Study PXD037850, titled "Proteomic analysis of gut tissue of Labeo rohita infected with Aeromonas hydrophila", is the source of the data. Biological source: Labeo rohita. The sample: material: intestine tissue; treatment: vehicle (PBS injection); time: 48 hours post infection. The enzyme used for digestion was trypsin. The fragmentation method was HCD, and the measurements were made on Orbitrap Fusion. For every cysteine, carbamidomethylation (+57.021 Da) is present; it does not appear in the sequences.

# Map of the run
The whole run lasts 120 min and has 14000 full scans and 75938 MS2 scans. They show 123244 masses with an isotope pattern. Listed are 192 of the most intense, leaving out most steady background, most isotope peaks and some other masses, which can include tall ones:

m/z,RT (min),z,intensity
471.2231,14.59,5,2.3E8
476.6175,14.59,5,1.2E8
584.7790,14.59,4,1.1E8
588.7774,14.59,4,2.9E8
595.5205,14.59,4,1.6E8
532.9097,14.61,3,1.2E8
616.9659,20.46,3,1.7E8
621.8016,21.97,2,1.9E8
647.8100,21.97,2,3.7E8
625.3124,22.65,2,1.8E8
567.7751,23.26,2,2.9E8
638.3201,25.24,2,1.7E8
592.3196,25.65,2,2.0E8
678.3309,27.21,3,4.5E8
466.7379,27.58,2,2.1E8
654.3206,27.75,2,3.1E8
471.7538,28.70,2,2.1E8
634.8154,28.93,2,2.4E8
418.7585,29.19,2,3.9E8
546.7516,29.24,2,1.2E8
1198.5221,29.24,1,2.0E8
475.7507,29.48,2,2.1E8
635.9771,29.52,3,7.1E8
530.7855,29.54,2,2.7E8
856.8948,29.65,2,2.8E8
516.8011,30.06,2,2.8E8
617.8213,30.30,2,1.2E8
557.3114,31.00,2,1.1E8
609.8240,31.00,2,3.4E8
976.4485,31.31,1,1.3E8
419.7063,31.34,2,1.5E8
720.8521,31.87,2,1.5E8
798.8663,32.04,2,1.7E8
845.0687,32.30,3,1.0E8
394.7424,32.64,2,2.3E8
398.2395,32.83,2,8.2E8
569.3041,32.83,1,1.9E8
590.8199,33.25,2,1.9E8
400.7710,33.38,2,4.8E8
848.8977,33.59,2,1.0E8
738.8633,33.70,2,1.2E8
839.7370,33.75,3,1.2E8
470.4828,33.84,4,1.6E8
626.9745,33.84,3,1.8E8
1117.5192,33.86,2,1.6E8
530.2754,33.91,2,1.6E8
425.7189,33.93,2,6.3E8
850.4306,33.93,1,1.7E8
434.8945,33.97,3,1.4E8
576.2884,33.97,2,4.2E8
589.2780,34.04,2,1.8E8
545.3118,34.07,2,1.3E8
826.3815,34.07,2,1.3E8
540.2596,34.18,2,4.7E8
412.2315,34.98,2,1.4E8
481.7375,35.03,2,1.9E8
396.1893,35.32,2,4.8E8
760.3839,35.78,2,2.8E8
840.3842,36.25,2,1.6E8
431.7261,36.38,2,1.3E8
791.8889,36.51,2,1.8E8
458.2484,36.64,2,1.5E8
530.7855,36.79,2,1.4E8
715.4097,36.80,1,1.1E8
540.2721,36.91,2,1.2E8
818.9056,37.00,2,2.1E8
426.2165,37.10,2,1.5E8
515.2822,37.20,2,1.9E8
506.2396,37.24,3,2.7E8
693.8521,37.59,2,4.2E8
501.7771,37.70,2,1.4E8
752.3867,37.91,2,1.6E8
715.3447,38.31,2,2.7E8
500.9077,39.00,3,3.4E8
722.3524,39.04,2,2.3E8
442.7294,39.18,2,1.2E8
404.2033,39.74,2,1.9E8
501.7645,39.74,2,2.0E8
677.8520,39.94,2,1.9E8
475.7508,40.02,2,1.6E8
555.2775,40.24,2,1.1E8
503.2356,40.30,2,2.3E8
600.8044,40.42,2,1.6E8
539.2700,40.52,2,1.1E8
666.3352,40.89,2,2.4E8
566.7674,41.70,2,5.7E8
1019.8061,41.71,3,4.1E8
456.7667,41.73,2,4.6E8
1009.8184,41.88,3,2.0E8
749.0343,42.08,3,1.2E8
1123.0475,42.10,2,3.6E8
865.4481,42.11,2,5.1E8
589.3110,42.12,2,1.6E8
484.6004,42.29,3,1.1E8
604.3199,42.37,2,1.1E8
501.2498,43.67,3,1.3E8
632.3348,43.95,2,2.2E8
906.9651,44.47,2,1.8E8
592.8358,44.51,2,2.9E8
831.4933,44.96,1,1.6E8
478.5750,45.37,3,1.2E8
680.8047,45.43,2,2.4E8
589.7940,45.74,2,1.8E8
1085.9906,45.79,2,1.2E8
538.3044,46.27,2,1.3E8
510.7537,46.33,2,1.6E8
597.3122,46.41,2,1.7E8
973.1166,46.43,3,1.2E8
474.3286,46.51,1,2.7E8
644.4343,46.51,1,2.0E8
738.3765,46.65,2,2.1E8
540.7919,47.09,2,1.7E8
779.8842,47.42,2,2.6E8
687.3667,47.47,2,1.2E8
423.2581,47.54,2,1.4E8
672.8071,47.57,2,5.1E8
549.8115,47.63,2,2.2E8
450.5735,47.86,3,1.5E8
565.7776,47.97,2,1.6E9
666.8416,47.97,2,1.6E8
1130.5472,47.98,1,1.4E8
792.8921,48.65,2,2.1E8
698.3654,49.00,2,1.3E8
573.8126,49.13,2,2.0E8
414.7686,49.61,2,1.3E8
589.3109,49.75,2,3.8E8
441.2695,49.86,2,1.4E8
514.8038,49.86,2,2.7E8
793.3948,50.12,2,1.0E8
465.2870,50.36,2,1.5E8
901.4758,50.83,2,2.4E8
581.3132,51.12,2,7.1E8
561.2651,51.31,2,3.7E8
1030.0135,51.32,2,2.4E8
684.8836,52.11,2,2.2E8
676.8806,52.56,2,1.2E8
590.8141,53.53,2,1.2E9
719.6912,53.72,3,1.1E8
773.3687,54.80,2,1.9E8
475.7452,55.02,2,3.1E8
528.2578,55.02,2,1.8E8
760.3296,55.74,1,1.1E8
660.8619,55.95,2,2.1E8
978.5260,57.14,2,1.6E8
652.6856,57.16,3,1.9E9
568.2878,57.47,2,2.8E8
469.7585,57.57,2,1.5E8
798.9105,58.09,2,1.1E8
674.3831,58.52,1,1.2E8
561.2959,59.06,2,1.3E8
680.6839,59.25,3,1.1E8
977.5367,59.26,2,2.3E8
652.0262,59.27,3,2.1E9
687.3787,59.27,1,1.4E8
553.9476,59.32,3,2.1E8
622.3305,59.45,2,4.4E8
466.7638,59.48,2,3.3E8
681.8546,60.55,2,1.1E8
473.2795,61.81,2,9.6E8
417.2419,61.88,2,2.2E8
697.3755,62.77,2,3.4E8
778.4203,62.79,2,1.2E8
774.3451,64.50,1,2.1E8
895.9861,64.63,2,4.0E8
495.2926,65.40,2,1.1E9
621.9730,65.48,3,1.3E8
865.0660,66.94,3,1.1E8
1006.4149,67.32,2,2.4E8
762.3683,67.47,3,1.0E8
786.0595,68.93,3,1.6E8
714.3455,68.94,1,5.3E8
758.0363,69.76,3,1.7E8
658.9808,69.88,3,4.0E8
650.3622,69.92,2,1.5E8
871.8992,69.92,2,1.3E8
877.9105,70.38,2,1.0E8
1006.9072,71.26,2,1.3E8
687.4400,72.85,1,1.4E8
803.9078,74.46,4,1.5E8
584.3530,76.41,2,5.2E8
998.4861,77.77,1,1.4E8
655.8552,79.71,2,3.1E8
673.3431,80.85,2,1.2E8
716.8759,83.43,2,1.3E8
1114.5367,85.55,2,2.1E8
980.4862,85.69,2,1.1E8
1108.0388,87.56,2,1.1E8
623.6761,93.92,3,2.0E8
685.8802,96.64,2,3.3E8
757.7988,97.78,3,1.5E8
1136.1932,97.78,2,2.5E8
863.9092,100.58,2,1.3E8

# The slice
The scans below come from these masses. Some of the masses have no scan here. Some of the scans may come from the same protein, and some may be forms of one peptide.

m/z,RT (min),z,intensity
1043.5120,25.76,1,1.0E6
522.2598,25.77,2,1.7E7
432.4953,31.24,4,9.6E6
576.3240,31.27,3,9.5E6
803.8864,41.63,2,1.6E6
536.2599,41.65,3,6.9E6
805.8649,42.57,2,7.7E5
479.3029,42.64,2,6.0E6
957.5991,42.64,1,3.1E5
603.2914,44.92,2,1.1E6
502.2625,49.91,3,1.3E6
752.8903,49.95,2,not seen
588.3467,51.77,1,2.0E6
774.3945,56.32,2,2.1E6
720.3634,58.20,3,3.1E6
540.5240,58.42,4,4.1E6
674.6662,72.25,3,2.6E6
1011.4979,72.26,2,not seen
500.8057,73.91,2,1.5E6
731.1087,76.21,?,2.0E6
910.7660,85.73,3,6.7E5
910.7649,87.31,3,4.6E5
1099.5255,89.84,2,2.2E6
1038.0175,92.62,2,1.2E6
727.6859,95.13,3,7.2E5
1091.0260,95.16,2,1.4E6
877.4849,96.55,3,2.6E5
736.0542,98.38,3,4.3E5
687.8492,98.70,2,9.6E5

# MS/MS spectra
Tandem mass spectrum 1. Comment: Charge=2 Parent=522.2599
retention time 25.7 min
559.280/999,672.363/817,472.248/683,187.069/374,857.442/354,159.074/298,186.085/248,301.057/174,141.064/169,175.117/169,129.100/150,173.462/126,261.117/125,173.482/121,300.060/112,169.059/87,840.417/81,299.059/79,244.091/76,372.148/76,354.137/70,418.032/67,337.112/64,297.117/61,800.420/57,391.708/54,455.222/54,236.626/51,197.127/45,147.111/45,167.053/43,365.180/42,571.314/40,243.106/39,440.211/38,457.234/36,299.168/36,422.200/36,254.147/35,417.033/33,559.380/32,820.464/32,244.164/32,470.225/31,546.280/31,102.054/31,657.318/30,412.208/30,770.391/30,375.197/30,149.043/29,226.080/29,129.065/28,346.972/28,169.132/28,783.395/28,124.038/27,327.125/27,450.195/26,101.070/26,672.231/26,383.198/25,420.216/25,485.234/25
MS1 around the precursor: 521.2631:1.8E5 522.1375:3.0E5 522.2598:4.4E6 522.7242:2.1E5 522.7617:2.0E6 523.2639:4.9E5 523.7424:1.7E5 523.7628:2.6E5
Best hit: GEGQLSPAER (0.99)
Protein: Elongation factor 2 (ROHU_015716, A0A498NN34)
Peak annotations: [(175.117, "y1"), (375.197, "y3"), (472.248, "y4"), (559.280, "y5"), (672.363, "y6"), (800.420, "y7"), (857.442, "y8"), (187.069, "b2"), (244.091, "b3"), (372.148, "b4"), (485.234, "b5"), (455.222, "y4-NH3"), (783.395, "y7-NH3"), (391.708, "y7-H2O^2"), (840.417, "y8-NH3"), (420.216, "y8-H2O^2"), (169.059, "b2-H2O"), (226.080, "b3-H2O"), (354.137, "b4-H2O"), (159.074, "a2"), (457.234, "a5"), (186.085, "internal GQ"), (299.168, "internal GQL"), (101.070, "immonium Q"), (102.054, "immonium E")]

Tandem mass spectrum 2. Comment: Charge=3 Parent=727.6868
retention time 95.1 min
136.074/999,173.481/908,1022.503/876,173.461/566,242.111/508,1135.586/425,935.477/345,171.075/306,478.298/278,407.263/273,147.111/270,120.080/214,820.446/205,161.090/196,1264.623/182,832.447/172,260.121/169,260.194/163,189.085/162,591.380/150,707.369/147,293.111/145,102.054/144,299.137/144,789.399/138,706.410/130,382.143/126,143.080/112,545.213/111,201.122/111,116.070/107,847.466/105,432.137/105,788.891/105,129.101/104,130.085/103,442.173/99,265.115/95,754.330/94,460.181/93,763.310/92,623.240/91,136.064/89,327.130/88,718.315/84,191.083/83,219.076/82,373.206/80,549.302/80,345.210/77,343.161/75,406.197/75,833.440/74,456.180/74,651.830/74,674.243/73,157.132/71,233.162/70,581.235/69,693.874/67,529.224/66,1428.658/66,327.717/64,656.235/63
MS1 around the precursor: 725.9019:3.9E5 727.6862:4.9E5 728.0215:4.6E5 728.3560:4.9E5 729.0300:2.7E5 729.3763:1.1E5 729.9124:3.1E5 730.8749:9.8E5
Best hit: STAISMYYELSDNDLAFIK (0.99)
Protein: Elongation factor 2 (ROHU_015716, A0A498NN34)
Peak annotations: [(147.111, "y1"), (260.194, "y2"), (407.263, "y3"), (478.298, "y4"), (591.380, "y5"), (706.410, "y6"), (820.446, "y7"), (935.477, "y8"), (1022.503, "y9"), (1135.586, "y10"), (1264.623, "y11"), (189.085, "b2"), (260.121, "b3"), (373.206, "b4"), (754.330, "b7"), (129.101, "y1-H2O"), (130.085, "y1-NH3"), (171.075, "b2-H2O"), (242.111, "b3-H2O"), (161.090, "a2"), (345.210, "a4"), (191.083, "internal SM-CO"), (201.122, "internal IS"), (219.076, "internal SM"), (265.115, "internal YE-CO"), (293.111, "internal YE"), (299.137, "internal YY-CO"), (327.130, "internal YY"), (102.054, "immonium E"), (120.080, "immonium F"), (136.074, "immonium Y")]

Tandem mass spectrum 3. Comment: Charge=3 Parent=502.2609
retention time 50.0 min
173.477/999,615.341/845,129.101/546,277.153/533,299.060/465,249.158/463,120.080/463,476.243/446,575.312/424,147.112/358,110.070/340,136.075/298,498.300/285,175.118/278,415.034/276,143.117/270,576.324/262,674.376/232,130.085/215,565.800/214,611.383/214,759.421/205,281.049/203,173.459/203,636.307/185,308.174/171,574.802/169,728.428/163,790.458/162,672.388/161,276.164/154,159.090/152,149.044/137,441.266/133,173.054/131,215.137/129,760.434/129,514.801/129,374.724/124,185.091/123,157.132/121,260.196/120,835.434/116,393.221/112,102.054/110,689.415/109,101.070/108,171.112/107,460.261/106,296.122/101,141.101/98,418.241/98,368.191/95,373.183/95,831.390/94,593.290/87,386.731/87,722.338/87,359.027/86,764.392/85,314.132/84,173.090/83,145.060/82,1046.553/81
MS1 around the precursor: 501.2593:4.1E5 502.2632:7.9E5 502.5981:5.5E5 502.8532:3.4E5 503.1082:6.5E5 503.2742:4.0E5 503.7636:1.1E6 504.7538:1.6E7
Best hit: DGASKPFQVVAETR (0.90)
Protein: Elongation factor 2 (ROHU_015716, A0A498NN34)
Peak annotations: [(175.118, "y1"), (276.164, "y2"), (476.243, "y4"), (575.312, "y5"), (674.376, "y6"), (1046.553, "y9"), (173.054, "b2"), (831.390, "b8"), (145.060, "a2"), (101.070, "immonium Q"), (102.054, "immonium E"), (120.080, "immonium F")]

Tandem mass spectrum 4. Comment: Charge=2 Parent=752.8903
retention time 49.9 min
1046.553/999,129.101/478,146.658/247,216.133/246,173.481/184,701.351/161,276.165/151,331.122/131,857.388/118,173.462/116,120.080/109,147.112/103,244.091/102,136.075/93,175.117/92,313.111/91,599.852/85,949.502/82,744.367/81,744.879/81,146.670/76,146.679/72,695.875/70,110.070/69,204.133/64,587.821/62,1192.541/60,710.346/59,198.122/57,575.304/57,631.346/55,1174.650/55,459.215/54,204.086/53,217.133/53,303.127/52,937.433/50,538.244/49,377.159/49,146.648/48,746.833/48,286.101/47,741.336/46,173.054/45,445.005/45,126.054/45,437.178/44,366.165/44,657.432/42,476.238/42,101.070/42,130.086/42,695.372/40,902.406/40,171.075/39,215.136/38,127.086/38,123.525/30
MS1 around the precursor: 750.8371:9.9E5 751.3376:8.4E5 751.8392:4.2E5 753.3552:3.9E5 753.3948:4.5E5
Same neutral mass as scan 3, in a different charge state and at about the same time. Shared peaks include scan 3's b2, y1, y2, y4, y5 and y9.
Best hit: DGASKPFQVVAETR (0.99)
Protein: Elongation factor 2 (ROHU_015716, A0A498NN34)
Peak annotations: [(175.117, "y1"), (276.165, "y2"), (476.238, "y4"), (575.304, "y5"), (949.502, "y8"), (1046.553, "y9"), (1174.650, "y10"), (587.821, "y10^2"), (631.346, "y11^2"), (695.372, "y13^2"), (173.054, "b2"), (244.091, "b3"), (331.122, "b4"), (459.215, "b5"), (313.111, "b4-H2O"), (303.127, "a4"), (744.367, "precursor-NH3^2"), (101.070, "immonium Q"), (120.080, "immonium F")]

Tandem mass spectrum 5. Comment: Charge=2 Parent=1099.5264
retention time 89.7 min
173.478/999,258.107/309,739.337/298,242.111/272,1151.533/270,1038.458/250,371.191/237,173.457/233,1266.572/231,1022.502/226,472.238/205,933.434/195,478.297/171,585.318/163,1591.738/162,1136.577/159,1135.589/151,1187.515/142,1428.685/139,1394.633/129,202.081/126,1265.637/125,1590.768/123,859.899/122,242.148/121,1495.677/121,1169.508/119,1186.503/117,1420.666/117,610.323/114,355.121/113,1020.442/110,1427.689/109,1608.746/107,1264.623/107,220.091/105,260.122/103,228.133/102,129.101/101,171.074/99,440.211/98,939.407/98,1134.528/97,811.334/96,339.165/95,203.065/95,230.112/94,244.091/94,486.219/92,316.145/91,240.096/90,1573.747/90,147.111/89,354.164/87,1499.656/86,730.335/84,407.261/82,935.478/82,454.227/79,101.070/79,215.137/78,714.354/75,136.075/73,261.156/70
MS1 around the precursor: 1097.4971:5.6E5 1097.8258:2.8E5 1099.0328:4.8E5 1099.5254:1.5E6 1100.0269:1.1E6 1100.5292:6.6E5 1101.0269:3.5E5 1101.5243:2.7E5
Best hit: STAISM[+15.9949]YYELSDNDLAFIK via the M+1 peak (0.99)
Protein: Elongation factor 2 (ROHU_015716, A0A498NN34)
Peak annotations: [(147.111, "y1"), (407.261, "y3"), (478.297, "y4"), (935.478, "y8"), (1022.502, "y9"), (1135.589, "y10"), (1264.623, "y11"), (1427.689, "y12"), (714.354, "y12^2"), (1590.768, "y13"), (260.122, "b3"), (129.101, "y1-H2O"), (1573.747, "y13-NH3"), (171.074, "b2-H2O"), (242.111, "b3-H2O"), (136.075, "immonium Y"), (1428.685, "y12 M+1")]

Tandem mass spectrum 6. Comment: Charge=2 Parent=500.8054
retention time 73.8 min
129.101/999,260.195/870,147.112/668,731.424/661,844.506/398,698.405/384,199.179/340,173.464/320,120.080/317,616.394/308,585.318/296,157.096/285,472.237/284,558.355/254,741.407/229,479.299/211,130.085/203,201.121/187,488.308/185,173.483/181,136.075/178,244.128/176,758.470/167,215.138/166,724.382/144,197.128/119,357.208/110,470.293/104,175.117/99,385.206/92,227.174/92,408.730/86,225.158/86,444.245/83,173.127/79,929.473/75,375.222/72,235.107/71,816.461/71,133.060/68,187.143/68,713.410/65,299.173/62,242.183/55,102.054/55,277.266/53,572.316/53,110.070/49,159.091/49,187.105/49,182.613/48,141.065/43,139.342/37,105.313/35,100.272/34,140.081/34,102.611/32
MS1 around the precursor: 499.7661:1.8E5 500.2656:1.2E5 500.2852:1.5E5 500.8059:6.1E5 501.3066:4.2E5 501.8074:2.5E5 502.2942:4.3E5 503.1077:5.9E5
Best hit: [+43.0058]-LIDKLDIK (0.90)
Protein: Elongation factor 2 (ROHU_015716, A0A498NN34)
Peak annotations: [(147.112, "y1"), (260.195, "y2"), (375.222, "y3"), (488.308, "y4"), (616.394, "y5"), (731.424, "y6"), (844.506, "y7"), (157.096, "b1"), (385.206, "b3"), (741.407, "b6"), (130.085, "y1-NH3"), (470.293, "y4-H2O"), (713.410, "y6-H2O"), (724.382, "b6-NH3"), (129.101, "a1"), (242.183, "a2"), (357.208, "a3"), (244.128, "internal DK"), (472.237, "internal DKLD")]

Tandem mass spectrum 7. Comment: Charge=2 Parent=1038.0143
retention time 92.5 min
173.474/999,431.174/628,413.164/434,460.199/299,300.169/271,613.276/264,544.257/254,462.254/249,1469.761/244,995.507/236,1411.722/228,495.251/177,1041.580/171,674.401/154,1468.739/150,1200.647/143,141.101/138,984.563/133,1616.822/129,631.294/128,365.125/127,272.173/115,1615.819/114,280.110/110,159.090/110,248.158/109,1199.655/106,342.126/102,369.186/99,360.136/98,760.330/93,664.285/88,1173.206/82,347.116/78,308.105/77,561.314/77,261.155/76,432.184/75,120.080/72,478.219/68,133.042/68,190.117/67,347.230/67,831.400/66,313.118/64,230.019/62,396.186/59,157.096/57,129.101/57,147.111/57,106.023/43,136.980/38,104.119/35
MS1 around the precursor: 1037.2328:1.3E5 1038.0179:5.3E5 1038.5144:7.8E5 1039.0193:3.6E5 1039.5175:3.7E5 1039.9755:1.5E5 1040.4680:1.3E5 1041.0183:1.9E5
Best hit: IWCFGPDGTGPNVLVDVTK (0.99)
Protein: Elongation factor 2 (ROHU_015716, A0A498NN34)
Peak annotations: [(147.111, "y1"), (248.158, "y2"), (347.230, "y3"), (462.254, "y4"), (561.314, "y5"), (674.401, "y6"), (984.563, "y9"), (1041.580, "y10"), (1199.655, "y12"), (1411.722, "y14"), (1468.739, "y15"), (1615.819, "y16"), (300.169, "b2"), (460.199, "b3"), (664.285, "b5"), (129.101, "y1-H2O"), (272.173, "a2"), (365.125, "internal CFG"), (120.080, "immonium F"), (133.042, "immonium C(cam)"), (159.090, "immonium W"), (1616.822, "y16 M+1")]

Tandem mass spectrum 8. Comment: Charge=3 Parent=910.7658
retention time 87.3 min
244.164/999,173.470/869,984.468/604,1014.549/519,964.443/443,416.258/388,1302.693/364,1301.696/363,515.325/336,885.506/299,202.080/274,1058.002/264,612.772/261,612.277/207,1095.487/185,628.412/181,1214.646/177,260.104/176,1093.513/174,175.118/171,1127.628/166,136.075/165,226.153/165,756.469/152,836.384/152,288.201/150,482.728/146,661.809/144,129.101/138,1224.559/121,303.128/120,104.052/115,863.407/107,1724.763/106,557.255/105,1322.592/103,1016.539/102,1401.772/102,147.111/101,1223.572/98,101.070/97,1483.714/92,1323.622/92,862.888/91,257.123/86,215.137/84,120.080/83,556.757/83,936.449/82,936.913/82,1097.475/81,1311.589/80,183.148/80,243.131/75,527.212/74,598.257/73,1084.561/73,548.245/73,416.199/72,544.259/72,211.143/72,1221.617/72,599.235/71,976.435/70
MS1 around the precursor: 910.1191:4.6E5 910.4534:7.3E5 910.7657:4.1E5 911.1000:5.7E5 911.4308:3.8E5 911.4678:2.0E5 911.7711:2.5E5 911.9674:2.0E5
Best hit: SNTGGQAFPQCVFDHWQILQGDPK (0.90)
Protein: Elongation factor 2 (ROHU_015716, A0A498NN34)
Peak annotations: [(147.111, "y1"), (244.164, "y2"), (544.259, "y5"), (1084.561, "y9"), (1221.617, "y10"), (1483.714, "y12"), (984.468, "y16^2"), (1058.002, "y17^2"), (1093.513, "y18^2"), (202.080, "b2"), (303.128, "b3"), (129.101, "y1-H2O"), (226.153, "y2-H2O"), (863.407, "y14-NH3^2"), (527.212, "b6-H2O"), (598.257, "b7-H2O"), (599.235, "b7-NH3"), (257.123, "internal GQA"), (101.070, "immonium Q"), (120.080, "immonium F")]

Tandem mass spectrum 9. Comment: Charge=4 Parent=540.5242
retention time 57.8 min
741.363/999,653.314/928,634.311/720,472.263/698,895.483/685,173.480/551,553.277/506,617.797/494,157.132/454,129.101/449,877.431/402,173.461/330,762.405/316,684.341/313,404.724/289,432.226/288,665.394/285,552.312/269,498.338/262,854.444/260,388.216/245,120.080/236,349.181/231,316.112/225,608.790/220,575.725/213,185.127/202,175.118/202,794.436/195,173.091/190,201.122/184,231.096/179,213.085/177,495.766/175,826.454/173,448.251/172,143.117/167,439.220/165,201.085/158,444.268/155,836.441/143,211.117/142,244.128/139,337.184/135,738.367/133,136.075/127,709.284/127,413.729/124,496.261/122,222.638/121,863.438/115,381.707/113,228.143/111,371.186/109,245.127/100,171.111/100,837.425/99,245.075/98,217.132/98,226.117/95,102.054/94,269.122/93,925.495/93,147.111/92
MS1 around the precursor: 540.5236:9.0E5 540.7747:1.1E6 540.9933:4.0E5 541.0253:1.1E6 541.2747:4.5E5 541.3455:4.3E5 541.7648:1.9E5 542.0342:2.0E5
Best hit: ARPFPDGLAEDIDKGEVSSR (0.99)
Protein: Elongation factor 2 (ROHU_015716, A0A498NN34)
Peak annotations: [(175.118, "y1"), (349.181, "y3"), (448.251, "y4"), (634.311, "y6"), (762.405, "y7"), (381.707, "y7^2"), (877.431, "y8"), (439.220, "y8^2"), (495.766, "y9^2"), (553.277, "y10^2"), (617.797, "y11^2"), (653.314, "y12^2"), (738.367, "y14^2"), (228.143, "b2"), (472.263, "b4"), (684.341, "b6"), (741.363, "b7"), (371.186, "b7^2"), (854.444, "b8"), (925.495, "b9"), (245.127, "y2-NH3"), (608.790, "y11-H2O^2"), (211.117, "b2-NH3"), (836.441, "b8-H2O"), (837.425, "b8-NH3"), (444.268, "a4"), (826.454, "a8"), (143.117, "internal GL-CO"), (157.132, "internal LA-CO"), (171.111, "internal GL"), (173.091, "internal AE-CO"), (185.127, "internal LA"), (201.085, "internal AE"), (213.085, "internal PD"), (244.128, "internal DK"), (245.075, "internal ED"), (316.112, "internal AED"), (102.054, "immonium E"), (120.080, "immonium F")]

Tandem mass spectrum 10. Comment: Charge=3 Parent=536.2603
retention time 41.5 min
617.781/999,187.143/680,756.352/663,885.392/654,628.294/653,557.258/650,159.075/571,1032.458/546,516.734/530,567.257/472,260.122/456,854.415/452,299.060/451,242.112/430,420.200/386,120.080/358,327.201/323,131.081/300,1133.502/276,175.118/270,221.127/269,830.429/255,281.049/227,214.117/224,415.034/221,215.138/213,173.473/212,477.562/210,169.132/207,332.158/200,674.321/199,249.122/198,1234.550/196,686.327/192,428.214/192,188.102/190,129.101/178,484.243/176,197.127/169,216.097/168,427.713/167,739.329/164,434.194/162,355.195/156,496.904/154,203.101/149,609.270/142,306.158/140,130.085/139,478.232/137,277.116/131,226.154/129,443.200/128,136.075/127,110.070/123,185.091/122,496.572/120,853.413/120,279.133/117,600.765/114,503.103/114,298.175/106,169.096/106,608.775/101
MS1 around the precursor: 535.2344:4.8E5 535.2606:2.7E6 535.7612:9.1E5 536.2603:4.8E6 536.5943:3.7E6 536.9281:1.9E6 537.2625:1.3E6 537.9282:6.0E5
Best hit: TGTITTFEQAHNMR (0.99)
Protein: Elongation factor 2 (ROHU_015716, A0A498NN34)
Peak annotations: [(175.118, "y1"), (306.158, "y2"), (420.200, "y3"), (557.258, "y4"), (279.133, "y4^2"), (628.294, "y5"), (756.352, "y6"), (885.392, "y7"), (443.200, "y7^2"), (1032.458, "y8"), (516.734, "y8^2"), (1133.502, "y9"), (567.257, "y9^2"), (1234.550, "y10"), (617.781, "y10^2"), (674.321, "y11^2"), (159.075, "b2"), (260.122, "b3"), (739.329, "y6-NH3"), (434.194, "y7-H2O^2"), (608.775, "y10-H2O^2"), (609.270, "y10-NH3^2"), (242.112, "b3-H2O"), (355.195, "b4-H2O"), (131.081, "a2"), (185.091, "internal TT-H2O"), (187.143, "internal TI-CO"), (197.127, "internal TI-H2O"), (203.101, "internal TT"), (215.138, "internal TI"), (221.127, "internal TF-CO"), (249.122, "internal TF"), (277.116, "internal FE"), (110.070, "immonium H"), (120.080, "immonium F")]

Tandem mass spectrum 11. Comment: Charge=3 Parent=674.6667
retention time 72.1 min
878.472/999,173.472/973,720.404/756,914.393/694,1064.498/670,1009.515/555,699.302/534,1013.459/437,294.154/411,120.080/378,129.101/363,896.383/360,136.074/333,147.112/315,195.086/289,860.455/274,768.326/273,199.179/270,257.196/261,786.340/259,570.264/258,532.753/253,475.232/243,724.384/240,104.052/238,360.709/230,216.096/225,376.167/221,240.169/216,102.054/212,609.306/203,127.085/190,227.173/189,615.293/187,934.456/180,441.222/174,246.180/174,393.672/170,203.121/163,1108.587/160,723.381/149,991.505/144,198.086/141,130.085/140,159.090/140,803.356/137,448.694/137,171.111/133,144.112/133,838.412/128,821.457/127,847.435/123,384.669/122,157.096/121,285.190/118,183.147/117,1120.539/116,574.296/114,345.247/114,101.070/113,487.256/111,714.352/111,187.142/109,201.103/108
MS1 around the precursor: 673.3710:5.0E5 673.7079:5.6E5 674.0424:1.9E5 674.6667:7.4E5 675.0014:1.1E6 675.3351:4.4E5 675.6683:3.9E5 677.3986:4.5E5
Best hit: GHVFEESQVMGTPMFVVK (0.99)
Protein: Elongation factor 2 (ROHU_015716, A0A498NN34)
Peak annotations: [(147.112, "y1"), (246.180, "y2"), (345.247, "y3"), (720.404, "y6"), (360.709, "y6^2"), (821.457, "y7"), (878.472, "y8"), (1009.515, "y9"), (1108.587, "y10"), (195.086, "b2"), (294.154, "b3"), (441.222, "b4"), (570.264, "b5"), (699.302, "b6"), (786.340, "b7"), (393.672, "b7^2"), (914.393, "b8"), (1013.459, "b9"), (129.101, "y1-H2O"), (130.085, "y1-NH3"), (860.455, "y8-H2O"), (991.505, "y9-H2O"), (768.326, "b7-H2O"), (384.669, "b7-H2O^2"), (896.383, "b8-H2O"), (448.694, "b8-H2O^2"), (198.086, "internal SQ-H2O"), (216.096, "internal SQ"), (376.167, "internal PMF"), (475.232, "internal PMFV"), (101.070, "immonium Q"), (102.054, "immonium E"), (104.052, "immonium M"), (120.080, "immonium F")]

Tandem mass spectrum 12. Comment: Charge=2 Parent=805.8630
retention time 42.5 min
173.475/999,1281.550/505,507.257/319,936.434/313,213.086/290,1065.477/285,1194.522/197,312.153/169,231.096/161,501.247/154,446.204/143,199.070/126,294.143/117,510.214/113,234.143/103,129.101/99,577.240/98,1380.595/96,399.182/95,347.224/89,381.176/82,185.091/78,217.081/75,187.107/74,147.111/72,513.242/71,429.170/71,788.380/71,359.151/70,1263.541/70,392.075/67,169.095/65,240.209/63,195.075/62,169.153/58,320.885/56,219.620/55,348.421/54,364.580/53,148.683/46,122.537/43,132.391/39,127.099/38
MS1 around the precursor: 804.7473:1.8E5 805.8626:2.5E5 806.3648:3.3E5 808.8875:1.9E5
Best hit: ETVSEESDQVCLSK (0.99)
Protein: a variant or close relative of Elongation factor 2 (ROHU_015716, A0A498NN34)
Peak annotations: [(147.111, "y1"), (234.143, "y2"), (347.224, "y3"), (507.257, "y4"), (936.434, "y8"), (1065.477, "y9"), (1194.522, "y10"), (1281.550, "y11"), (231.096, "b2"), (129.101, "y1-H2O"), (1263.541, "y11-H2O"), (213.086, "b2-H2O"), (312.153, "b3-H2O"), (399.182, "b4-H2O"), (169.095, "internal VS-H2O"), (187.107, "internal VS"), (199.070, "internal SE-H2O"), (217.081, "internal SE"), (501.247, "internal QVCL")]

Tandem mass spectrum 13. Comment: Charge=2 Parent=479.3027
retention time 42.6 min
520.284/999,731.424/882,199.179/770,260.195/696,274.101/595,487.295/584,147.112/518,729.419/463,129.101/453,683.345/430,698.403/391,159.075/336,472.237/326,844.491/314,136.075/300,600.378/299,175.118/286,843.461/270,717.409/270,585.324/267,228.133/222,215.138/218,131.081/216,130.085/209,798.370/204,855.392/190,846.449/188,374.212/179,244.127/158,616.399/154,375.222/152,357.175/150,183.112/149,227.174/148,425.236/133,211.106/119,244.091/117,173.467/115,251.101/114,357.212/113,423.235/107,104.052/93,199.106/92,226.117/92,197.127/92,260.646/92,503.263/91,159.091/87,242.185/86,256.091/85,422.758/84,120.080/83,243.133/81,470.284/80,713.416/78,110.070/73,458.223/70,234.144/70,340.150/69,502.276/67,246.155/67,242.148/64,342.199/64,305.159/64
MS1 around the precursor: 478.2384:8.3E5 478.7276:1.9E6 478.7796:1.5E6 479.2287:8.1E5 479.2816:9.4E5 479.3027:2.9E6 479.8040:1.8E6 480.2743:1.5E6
Against scan 6, the neutral mass is about 43.01 Da lighter. Shared peaks include scan 6's y1, y2, y3, y5 and y6. Shifted by that mass: scan 6's b3 to 342.199, b6 to 698.403.
Best hit: LIDKLDIK (0.99)
Protein: Elongation factor 2 (ROHU_015716, A0A498NN34)
Peak annotations: [(147.112, "y1"), (260.195, "y2"), (375.222, "y3"), (616.399, "y5"), (731.424, "y6"), (422.758, "y7^2"), (227.174, "b2"), (342.199, "b3"), (698.403, "b6"), (129.101, "y1-H2O"), (130.085, "y1-NH3"), (242.185, "y2-H2O"), (357.212, "y3-H2O"), (713.416, "y6-H2O"), (199.179, "a2"), (472.237, "internal DKLD")]
Further peaks fit a co-eluting peptide: TGDYPTFR/2 at m/z 478.73, with b2 159.075, y1 175.118, b3 274.101, y3 423.235, y4 520.284, y5 683.345, y6 798.370, y7 855.392

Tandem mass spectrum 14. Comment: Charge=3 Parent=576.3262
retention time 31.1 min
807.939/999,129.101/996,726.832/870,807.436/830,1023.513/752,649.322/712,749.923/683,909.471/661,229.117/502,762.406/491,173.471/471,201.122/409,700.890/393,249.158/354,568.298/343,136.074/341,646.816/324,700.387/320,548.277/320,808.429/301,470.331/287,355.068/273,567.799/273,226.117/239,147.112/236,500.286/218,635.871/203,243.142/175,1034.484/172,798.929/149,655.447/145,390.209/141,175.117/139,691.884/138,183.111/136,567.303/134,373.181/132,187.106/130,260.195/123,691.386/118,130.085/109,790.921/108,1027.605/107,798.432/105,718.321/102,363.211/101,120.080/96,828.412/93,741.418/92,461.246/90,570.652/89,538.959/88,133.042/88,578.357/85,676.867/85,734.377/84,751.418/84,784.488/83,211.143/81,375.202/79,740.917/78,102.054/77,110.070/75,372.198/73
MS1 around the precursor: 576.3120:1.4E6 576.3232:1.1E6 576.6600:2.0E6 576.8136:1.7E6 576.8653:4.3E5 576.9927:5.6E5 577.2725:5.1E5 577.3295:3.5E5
Best hit: LDVEDKDKEGKPLLK (0.99)
Protein: Elongation factor 2 (ROHU_015716, A0A498NN34)
Peak annotations: [(147.112, "y1"), (260.195, "y2"), (470.331, "y4"), (655.447, "y6"), (784.488, "y7"), (1027.605, "y9"), (578.357, "y10^2"), (635.871, "y11^2"), (700.387, "y12^2"), (749.923, "y13^2"), (500.286, "y13^3"), (807.436, "y14^2"), (229.117, "b2"), (734.377, "b13^2"), (790.921, "b14^2"), (129.101, "y1-H2O"), (130.085, "y1-NH3"), (691.386, "y12-H2O^2"), (691.884, "y12-NH3^2"), (740.917, "y13-H2O^2"), (741.418, "y13-NH3^2"), (798.432, "y14-H2O^2"), (798.929, "y14-NH3^2"), (201.122, "a2"), (570.652, "precursor-NH3^3"), (102.054, "immonium E"), (700.890, "y12^2 M+1"), (807.939, "y14^2 M+1")]
Further peaks fit a co-eluting peptide: KNFLTSAAGSR/2 at m/z 576.31, with y1 175.117, b2 243.142, b3 390.209, y5 461.246, y6 548.277, y7 649.322, b7 762.406, y9 909.471, y10 1023.513

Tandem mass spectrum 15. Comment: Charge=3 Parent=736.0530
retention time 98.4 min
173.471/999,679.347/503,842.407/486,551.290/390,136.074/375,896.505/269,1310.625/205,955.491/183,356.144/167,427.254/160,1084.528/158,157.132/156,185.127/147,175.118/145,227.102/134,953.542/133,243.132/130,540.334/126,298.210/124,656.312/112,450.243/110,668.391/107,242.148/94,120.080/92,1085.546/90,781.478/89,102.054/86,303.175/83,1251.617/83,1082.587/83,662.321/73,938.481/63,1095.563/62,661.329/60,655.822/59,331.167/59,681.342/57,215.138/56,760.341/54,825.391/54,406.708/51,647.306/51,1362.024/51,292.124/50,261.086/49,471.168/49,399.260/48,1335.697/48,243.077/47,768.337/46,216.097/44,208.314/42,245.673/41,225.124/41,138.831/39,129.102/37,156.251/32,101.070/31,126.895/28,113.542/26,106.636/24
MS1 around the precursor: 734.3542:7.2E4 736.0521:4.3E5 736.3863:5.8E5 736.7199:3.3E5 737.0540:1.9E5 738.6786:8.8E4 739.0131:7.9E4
Best hit: ALLELQLDPEELYQTFQR (0.99)
Protein: Elongation factor 2 (ROHU_015716, A0A498NN34)
Peak annotations: [(175.118, "y1"), (303.175, "y2"), (450.243, "y3"), (551.290, "y4"), (679.347, "y5"), (842.407, "y6"), (955.491, "y7"), (1084.528, "y8"), (1310.625, "y10"), (655.822, "y10^2"), (185.127, "b2"), (298.210, "b3"), (427.254, "b4"), (540.334, "b5"), (668.391, "b6"), (781.478, "b7"), (896.505, "b8"), (661.329, "y5-H2O"), (662.321, "y5-NH3"), (331.167, "y5-H2O^2"), (825.391, "y6-NH3"), (647.306, "y10-NH3^2"), (157.132, "a2"), (215.138, "internal LE-CO"), (227.102, "internal PE"), (242.148, "internal LQ"), (243.132, "internal LE"), (292.124, "internal YQ"), (356.144, "internal PEE"), (471.168, "internal DPEE"), (760.341, "internal PEELYQ"), (101.070, "immonium Q"), (102.054, "immonium E"), (120.080, "immonium F"), (136.074, "immonium Y")]

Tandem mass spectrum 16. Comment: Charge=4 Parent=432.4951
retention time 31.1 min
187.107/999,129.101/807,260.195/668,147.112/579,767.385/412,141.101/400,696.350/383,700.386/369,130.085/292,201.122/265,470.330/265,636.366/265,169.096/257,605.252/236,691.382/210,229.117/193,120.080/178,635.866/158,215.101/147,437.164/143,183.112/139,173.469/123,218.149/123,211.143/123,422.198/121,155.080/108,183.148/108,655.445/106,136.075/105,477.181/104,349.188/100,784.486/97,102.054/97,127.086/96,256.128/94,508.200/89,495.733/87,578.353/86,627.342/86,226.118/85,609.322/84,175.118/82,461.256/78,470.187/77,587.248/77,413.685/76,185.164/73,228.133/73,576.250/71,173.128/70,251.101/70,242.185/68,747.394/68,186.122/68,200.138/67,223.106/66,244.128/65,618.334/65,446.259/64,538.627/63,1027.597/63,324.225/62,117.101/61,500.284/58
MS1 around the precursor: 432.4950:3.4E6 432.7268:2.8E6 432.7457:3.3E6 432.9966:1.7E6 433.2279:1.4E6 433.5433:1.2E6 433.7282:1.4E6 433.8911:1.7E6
Same neutral mass as scan 14, in a different charge state and at about the same time. The peaks in common include scan 14's y4, y6, y7, y9, y10^2, y11^2, y12^2 and y13^3.
Best hit: LDVEDKDKEGKPLLK (0.99)
Protein: Elongation factor 2 (ROHU_015716, A0A498NN34)
Peak annotations: [(147.112, "y1"), (260.195, "y2"), (470.330, "y4"), (655.445, "y6"), (784.486, "y7"), (1027.597, "y9"), (578.353, "y10^2"), (635.866, "y11^2"), (700.386, "y12^2"), (500.284, "y13^3"), (538.627, "y14^3"), (229.117, "b2"), (129.101, "y1-H2O"), (130.085, "y1-NH3"), (242.185, "y2-H2O"), (691.382, "y12-H2O^2"), (201.122, "a2"), (324.225, "internal PLL"), (102.054, "immonium E")]

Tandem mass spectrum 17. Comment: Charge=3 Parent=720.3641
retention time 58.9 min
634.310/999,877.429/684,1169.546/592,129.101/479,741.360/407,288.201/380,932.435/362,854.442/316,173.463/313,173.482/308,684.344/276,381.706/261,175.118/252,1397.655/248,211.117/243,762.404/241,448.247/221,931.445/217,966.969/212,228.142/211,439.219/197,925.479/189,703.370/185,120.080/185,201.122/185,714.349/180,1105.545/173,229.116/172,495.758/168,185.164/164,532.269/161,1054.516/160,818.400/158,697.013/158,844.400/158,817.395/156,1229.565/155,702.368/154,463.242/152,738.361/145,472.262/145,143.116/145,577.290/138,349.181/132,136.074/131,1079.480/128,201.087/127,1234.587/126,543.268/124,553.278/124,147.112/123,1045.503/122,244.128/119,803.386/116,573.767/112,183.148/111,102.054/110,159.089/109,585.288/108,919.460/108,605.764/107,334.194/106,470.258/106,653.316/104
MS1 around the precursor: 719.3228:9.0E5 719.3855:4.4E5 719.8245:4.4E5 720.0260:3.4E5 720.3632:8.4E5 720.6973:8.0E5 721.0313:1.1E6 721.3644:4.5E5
Same neutral mass as scan 9, at another charge. Recurring here: scan 9's y7, y7^2, y8, y8^2, y9^2, y10^2, y12^2 and y14^2.
Best hit: ARPFPDGLAEDIDKGEVSSR (0.99)
Protein: Elongation factor 2 (ROHU_015716, A0A498NN34)
Peak annotations: [(175.118, "y1"), (349.181, "y3"), (448.247, "y4"), (577.290, "y5"), (634.310, "y6"), (762.404, "y7"), (381.706, "y7^2"), (877.429, "y8"), (439.219, "y8^2"), (495.758, "y9^2"), (1105.545, "y10"), (553.278, "y10^2"), (1234.587, "y11"), (653.316, "y12^2"), (738.361, "y14^2"), (844.400, "y16^2"), (228.142, "b2"), (472.262, "b4"), (684.344, "b6"), (741.360, "b7"), (854.442, "b8"), (925.479, "b9"), (463.242, "b9^2"), (1054.516, "b10"), (1169.546, "b11"), (585.288, "b11^2"), (1397.655, "b13"), (211.117, "b2-NH3"), (714.349, "precursor-H2O^3"), (201.087, "internal AE"), (201.122, "internal DI-CO"), (229.116, "internal DI"), (244.128, "internal DK"), (102.054, "immonium E"), (120.080, "immonium F")]

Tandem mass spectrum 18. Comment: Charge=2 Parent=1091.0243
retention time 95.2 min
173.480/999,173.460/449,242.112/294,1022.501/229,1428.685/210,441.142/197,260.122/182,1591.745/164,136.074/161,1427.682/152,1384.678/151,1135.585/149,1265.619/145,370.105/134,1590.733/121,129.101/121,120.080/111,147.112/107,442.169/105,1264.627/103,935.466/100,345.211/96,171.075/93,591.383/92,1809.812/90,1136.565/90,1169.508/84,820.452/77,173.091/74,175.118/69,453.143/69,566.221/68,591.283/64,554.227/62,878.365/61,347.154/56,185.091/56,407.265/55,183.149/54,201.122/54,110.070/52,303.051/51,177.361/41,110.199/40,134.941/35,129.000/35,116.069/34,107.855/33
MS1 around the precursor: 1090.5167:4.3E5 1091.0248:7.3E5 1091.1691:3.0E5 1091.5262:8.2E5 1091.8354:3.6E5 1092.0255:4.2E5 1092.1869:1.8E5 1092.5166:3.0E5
Same neutral mass as scan 2, at another charge and at about the same time. The peaks in common include scan 2's y1, y3, y5, y7, y8, y9, y10 and y11.
Best hit: STAISMYYELSDNDLAFIK (0.99)
Protein: Elongation factor 2 (ROHU_015716, A0A498NN34)
Peak annotations: [(147.112, "y1"), (407.265, "y3"), (591.383, "y5"), (820.452, "y7"), (935.466, "y8"), (1022.501, "y9"), (1135.585, "y10"), (1264.627, "y11"), (1427.682, "y12"), (1590.733, "y13"), (260.122, "b3"), (591.283, "b6"), (129.101, "y1-H2O"), (171.075, "b2-H2O"), (242.112, "b3-H2O"), (120.080, "immonium F"), (136.074, "immonium Y"), (1428.685, "y12 M+1"), (1591.745, "y13 M+1")]

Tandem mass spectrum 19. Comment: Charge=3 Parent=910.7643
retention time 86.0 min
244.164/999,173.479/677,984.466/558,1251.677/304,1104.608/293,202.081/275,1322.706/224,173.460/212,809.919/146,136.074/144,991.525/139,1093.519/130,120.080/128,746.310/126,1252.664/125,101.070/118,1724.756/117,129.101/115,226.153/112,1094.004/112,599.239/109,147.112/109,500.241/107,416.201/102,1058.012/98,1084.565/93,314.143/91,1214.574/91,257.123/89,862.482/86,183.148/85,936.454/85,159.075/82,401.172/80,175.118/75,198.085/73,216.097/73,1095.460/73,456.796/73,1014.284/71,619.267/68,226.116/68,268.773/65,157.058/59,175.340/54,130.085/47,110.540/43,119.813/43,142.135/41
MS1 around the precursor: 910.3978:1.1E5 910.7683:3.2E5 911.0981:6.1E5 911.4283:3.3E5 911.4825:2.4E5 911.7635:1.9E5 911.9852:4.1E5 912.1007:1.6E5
Same precursor as scan 8. Recurring here: scan 8's b2, y1, y2, y9, y16^2, y17^2 and y18^2.
Best hit: SNTGGQAFPQCVFDHWQILQGDPK (0.90)
Protein: Elongation factor 2 (ROHU_015716, A0A498NN34)
Peak annotations: [(147.112, "y1"), (244.164, "y2"), (1084.565, "y9"), (984.466, "y16^2"), (1058.012, "y17^2"), (1093.519, "y18^2"), (1214.574, "y21^2"), (202.081, "b2"), (1094.004, "b19^2"), (129.101, "y1-H2O"), (130.085, "y1-NH3"), (226.153, "y2-H2O"), (599.239, "b7-NH3"), (746.310, "b8-NH3"), (198.085, "internal TGG-H2O"), (216.097, "internal TGG"), (257.123, "internal GQA"), (314.143, "internal GGQA"), (101.070, "immonium Q"), (120.080, "immonium F")]

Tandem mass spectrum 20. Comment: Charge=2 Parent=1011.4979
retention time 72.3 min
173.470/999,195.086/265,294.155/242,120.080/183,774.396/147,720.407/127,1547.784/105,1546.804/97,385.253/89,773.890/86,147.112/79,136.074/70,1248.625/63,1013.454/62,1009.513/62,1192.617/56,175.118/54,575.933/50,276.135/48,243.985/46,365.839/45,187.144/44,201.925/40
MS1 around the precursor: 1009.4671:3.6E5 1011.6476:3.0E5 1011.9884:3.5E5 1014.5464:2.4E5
Same neutral mass as scan 11, at another charge and at about the same time. Shared peaks include that scan's b2, b3, b9, y1, y6 and y9.
Best hit: GHVFEESQVMGTPMFVVK (0.90)
Protein: Elongation factor 2 (ROHU_015716, A0A498NN34)
Peak annotations: [(147.112, "y1"), (720.407, "y6"), (1009.513, "y9"), (195.086, "b2"), (294.155, "b3"), (1013.454, "b9"), (120.080, "immonium F")]

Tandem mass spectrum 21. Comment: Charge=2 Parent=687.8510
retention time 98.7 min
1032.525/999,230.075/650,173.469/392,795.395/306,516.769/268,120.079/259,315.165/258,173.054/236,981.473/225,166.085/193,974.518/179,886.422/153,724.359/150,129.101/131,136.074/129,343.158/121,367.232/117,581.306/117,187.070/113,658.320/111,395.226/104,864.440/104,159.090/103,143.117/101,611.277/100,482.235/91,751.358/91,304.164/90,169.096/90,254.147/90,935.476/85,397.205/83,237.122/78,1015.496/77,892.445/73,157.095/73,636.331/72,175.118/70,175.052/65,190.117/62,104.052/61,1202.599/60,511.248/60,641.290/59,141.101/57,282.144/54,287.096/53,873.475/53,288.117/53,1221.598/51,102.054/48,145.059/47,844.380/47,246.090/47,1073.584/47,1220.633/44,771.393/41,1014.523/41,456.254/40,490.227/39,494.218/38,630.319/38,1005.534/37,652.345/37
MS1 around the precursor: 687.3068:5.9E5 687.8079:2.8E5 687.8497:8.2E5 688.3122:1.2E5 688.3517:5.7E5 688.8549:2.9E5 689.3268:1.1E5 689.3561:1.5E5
Best hit: [+43.0058]-EGIPALDNFLDK (0.90)
Protein: Elongation factor 2 (ROHU_015716, A0A498NN34)
Peak annotations: [(636.331, "y5"), (751.358, "y6"), (864.440, "y7"), (935.476, "y8"), (1032.525, "y9"), (516.769, "y9^2"), (173.054, "b1"), (230.075, "b2"), (343.158, "b3"), (511.248, "b5"), (129.101, "y1-H2O"), (1014.523, "y9-H2O"), (1015.496, "y9-NH3"), (145.059, "a1"), (315.165, "a3"), (141.101, "internal PA-CO"), (169.096, "internal PA"), (397.205, "internal PALD"), (490.227, "internal LDNF"), (658.320, "internal PALDNF"), (102.054, "immonium E"), (120.079, "immonium F")]

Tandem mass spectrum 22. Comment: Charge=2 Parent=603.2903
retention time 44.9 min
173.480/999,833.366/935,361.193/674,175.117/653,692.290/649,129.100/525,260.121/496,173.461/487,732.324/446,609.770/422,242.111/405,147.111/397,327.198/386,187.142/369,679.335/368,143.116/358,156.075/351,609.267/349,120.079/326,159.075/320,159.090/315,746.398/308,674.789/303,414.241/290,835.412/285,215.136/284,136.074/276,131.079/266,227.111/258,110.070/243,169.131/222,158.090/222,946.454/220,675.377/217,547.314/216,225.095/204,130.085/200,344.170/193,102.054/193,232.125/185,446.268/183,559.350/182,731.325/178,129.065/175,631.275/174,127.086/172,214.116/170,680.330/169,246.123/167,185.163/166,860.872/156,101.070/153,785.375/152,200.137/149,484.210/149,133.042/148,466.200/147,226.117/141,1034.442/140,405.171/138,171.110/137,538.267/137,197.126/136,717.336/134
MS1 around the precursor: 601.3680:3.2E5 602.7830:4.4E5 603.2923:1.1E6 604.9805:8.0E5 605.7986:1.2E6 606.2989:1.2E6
Against scan 10, this peptide measures about 401.19 Da lighter. Recurring here: that scan's b2 and b3. Moved by the same mass: that scan's y7 to 484.210 (y4 here), y8 to 631.275 (y5 here), y9 to 732.324 (y6 here), y10 to 833.366 (y7 here).
Best hit: TGTITTFEQAH (0.90)
Protein: Elongation factor 2 (ROHU_015716, A0A498NN34)
Peak annotations: [(156.075, "y1"), (227.111, "y2"), (484.210, "y4"), (631.275, "y5"), (732.324, "y6"), (833.366, "y7"), (946.454, "y8"), (159.075, "b2"), (260.121, "b3"), (466.200, "y4-H2O"), (242.111, "b3-H2O"), (131.079, "a2"), (232.125, "a3"), (405.171, "internal FEQ"), (101.070, "immonium Q"), (102.054, "immonium E"), (110.070, "immonium H"), (120.079, "immonium F")]

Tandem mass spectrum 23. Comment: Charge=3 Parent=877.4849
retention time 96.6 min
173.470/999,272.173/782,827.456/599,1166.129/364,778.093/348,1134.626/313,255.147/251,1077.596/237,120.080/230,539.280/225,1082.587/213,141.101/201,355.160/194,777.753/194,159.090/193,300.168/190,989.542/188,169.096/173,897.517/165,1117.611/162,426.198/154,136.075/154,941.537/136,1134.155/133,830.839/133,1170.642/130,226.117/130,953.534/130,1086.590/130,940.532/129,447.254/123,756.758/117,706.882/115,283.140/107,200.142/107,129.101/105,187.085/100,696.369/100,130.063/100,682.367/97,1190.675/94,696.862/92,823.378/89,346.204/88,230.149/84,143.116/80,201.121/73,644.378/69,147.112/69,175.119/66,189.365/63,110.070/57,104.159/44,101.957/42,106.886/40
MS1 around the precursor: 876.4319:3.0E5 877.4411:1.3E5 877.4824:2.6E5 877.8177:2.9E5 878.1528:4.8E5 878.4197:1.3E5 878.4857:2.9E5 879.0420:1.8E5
Best hit: WLPAGEALLQM[+15.9949]ITIHLPSPVTAQK (0.90)
Protein: Elongation factor 2 (ROHU_015716, A0A498NN34)
Peak annotations: [(147.112, "y1"), (346.204, "y3"), (447.254, "y4"), (827.456, "y8"), (940.532, "y9"), (1077.596, "y10"), (1190.675, "y11"), (953.534, "y17^2"), (1117.611, "y21^2"), (1166.129, "y22^2"), (777.753, "y22^3"), (300.168, "b2"), (129.101, "y1-H2O"), (272.173, "a2"), (226.117, "internal PAG"), (355.160, "internal PAGE"), (539.280, "internal PAGEAL"), (110.070, "immonium H"), (159.090, "immonium W"), (778.093, "y22^3 M+1"), (941.537, "y9 M+1")]

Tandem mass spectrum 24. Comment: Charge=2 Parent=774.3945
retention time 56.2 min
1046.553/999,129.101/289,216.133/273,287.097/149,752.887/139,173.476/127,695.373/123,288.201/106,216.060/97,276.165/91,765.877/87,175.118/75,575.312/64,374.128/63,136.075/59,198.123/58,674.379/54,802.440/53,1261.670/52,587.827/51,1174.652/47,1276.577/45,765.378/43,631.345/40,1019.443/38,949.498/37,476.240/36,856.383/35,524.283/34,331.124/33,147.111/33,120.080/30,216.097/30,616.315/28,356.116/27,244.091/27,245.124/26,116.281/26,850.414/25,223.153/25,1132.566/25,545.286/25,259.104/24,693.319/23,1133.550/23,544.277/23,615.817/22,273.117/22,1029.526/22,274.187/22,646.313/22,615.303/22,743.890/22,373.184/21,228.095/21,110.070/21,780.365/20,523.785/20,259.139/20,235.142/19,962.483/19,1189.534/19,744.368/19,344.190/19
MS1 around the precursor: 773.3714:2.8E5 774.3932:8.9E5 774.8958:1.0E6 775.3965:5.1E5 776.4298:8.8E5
Compared with scan 4, the neutral mass is about 43.01 Da heavier. The peaks in common include scan 4's y4, y5, y8, y9, y10, y10^2, y11^2 and y13^2. Shifted by that mass: scan 4's b2 to 216.060, b3 to 287.097, b4 to 374.128.
Best hit: [+43.0058]-DGASKPFQVVAETR (0.90)
Protein: Elongation factor 2 (ROHU_015716, A0A498NN34)
Peak annotations: [(175.118, "y1"), (276.165, "y2"), (476.240, "y4"), (575.312, "y5"), (674.379, "y6"), (802.440, "y7"), (949.498, "y8"), (1046.553, "y9"), (523.785, "y9^2"), (1174.652, "y10"), (587.827, "y10^2"), (1261.670, "y11"), (631.345, "y11^2"), (695.373, "y13^2"), (216.060, "b2"), (287.097, "b3"), (374.128, "b4"), (259.139, "y2-NH3"), (1029.526, "y9-NH3"), (356.116, "b4-H2O"), (856.383, "b8-H2O"), (259.104, "a3"), (765.378, "precursor-H2O^2"), (765.877, "precursor-NH3^2"), (198.123, "internal SK-H2O"), (216.097, "internal GAS"), (216.133, "internal SK"), (245.124, "internal PF"), (344.190, "internal GASK"), (373.184, "internal PFQ"), (120.080, "immonium F")]

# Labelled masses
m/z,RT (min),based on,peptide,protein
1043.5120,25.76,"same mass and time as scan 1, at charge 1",GEGQLSPAER,Elongation factor 2 (A0A498NN34)
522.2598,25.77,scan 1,GEGQLSPAER,Elongation factor 2 (A0A498NN34)
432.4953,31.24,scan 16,LDVEDKDKEGKPLLK,Elongation factor 2 (A0A498NN34)
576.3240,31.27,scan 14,LDVEDKDKEGKPLLK,Elongation factor 2 (A0A498NN34)
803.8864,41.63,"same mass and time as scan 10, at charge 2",TGTITTFEQAHNMR,Elongation factor 2 (A0A498NN34)
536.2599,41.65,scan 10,TGTITTFEQAHNMR,Elongation factor 2 (A0A498NN34)
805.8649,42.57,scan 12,ETVSEESDQVCLSK,a variant or close relative of Elongation factor 2 (A0A498NN34)
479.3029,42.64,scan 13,LIDKLDIK,Elongation factor 2 (A0A498NN34)
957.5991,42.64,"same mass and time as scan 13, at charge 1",LIDKLDIK,Elongation factor 2 (A0A498NN34)
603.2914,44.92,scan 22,TGTITTFEQAH,Elongation factor 2 (A0A498NN34)
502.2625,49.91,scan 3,DGASKPFQVVAETR,Elongation factor 2 (A0A498NN34)
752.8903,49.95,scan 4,DGASKPFQVVAETR,Elongation factor 2 (A0A498NN34)
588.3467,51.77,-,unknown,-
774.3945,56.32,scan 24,[+43.0058]-DGASKPFQVVAETR,Elongation factor 2 (A0A498NN34)
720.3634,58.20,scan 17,ARPFPDGLAEDIDKGEVSSR,Elongation factor 2 (A0A498NN34)
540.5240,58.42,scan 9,ARPFPDGLAEDIDKGEVSSR,Elongation factor 2 (A0A498NN34)
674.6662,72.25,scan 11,GHVFEESQVMGTPMFVVK,Elongation factor 2 (A0A498NN34)
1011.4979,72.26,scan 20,GHVFEESQVMGTPMFVVK,Elongation factor 2 (A0A498NN34)
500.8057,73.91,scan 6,[+43.0058]-LIDKLDIK,Elongation factor 2 (A0A498NN34)
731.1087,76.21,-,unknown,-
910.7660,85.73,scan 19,SNTGGQAFPQCVFDHWQILQGDPK,Elongation factor 2 (A0A498NN34)
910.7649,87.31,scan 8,SNTGGQAFPQCVFDHWQILQGDPK,Elongation factor 2 (A0A498NN34)
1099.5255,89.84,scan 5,STAISM[+15.9949]YYELSDNDLAFIK via the M+1 peak,Elongation factor 2 (A0A498NN34)
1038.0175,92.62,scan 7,IWCFGPDGTGPNVLVDVTK,Elongation factor 2 (A0A498NN34)
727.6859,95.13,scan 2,STAISMYYELSDNDLAFIK,Elongation factor 2 (A0A498NN34)
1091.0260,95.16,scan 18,STAISMYYELSDNDLAFIK,Elongation factor 2 (A0A498NN34)
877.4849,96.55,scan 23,WLPAGEALLQM[+15.9949]ITIHLPSPVTAQK,Elongation factor 2 (A0A498NN34)
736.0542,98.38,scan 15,ALLELQLDPEELYQTFQR,Elongation factor 2 (A0A498NN34)
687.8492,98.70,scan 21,[+43.0058]-EGIPALDNFLDK,Elongation factor 2 (A0A498NN34)

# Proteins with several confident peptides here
- Scans 1, 2, 3, 4, 5, 6, 7, 8, 9, 10, 11, 12, 13, 14, 15, 16, 17, 18, 19, 20, 21, 22, 23 and 24: 15 peptides of Elongation factor 2 (ROHU_015716, A0A498NN34) or of its close relatives.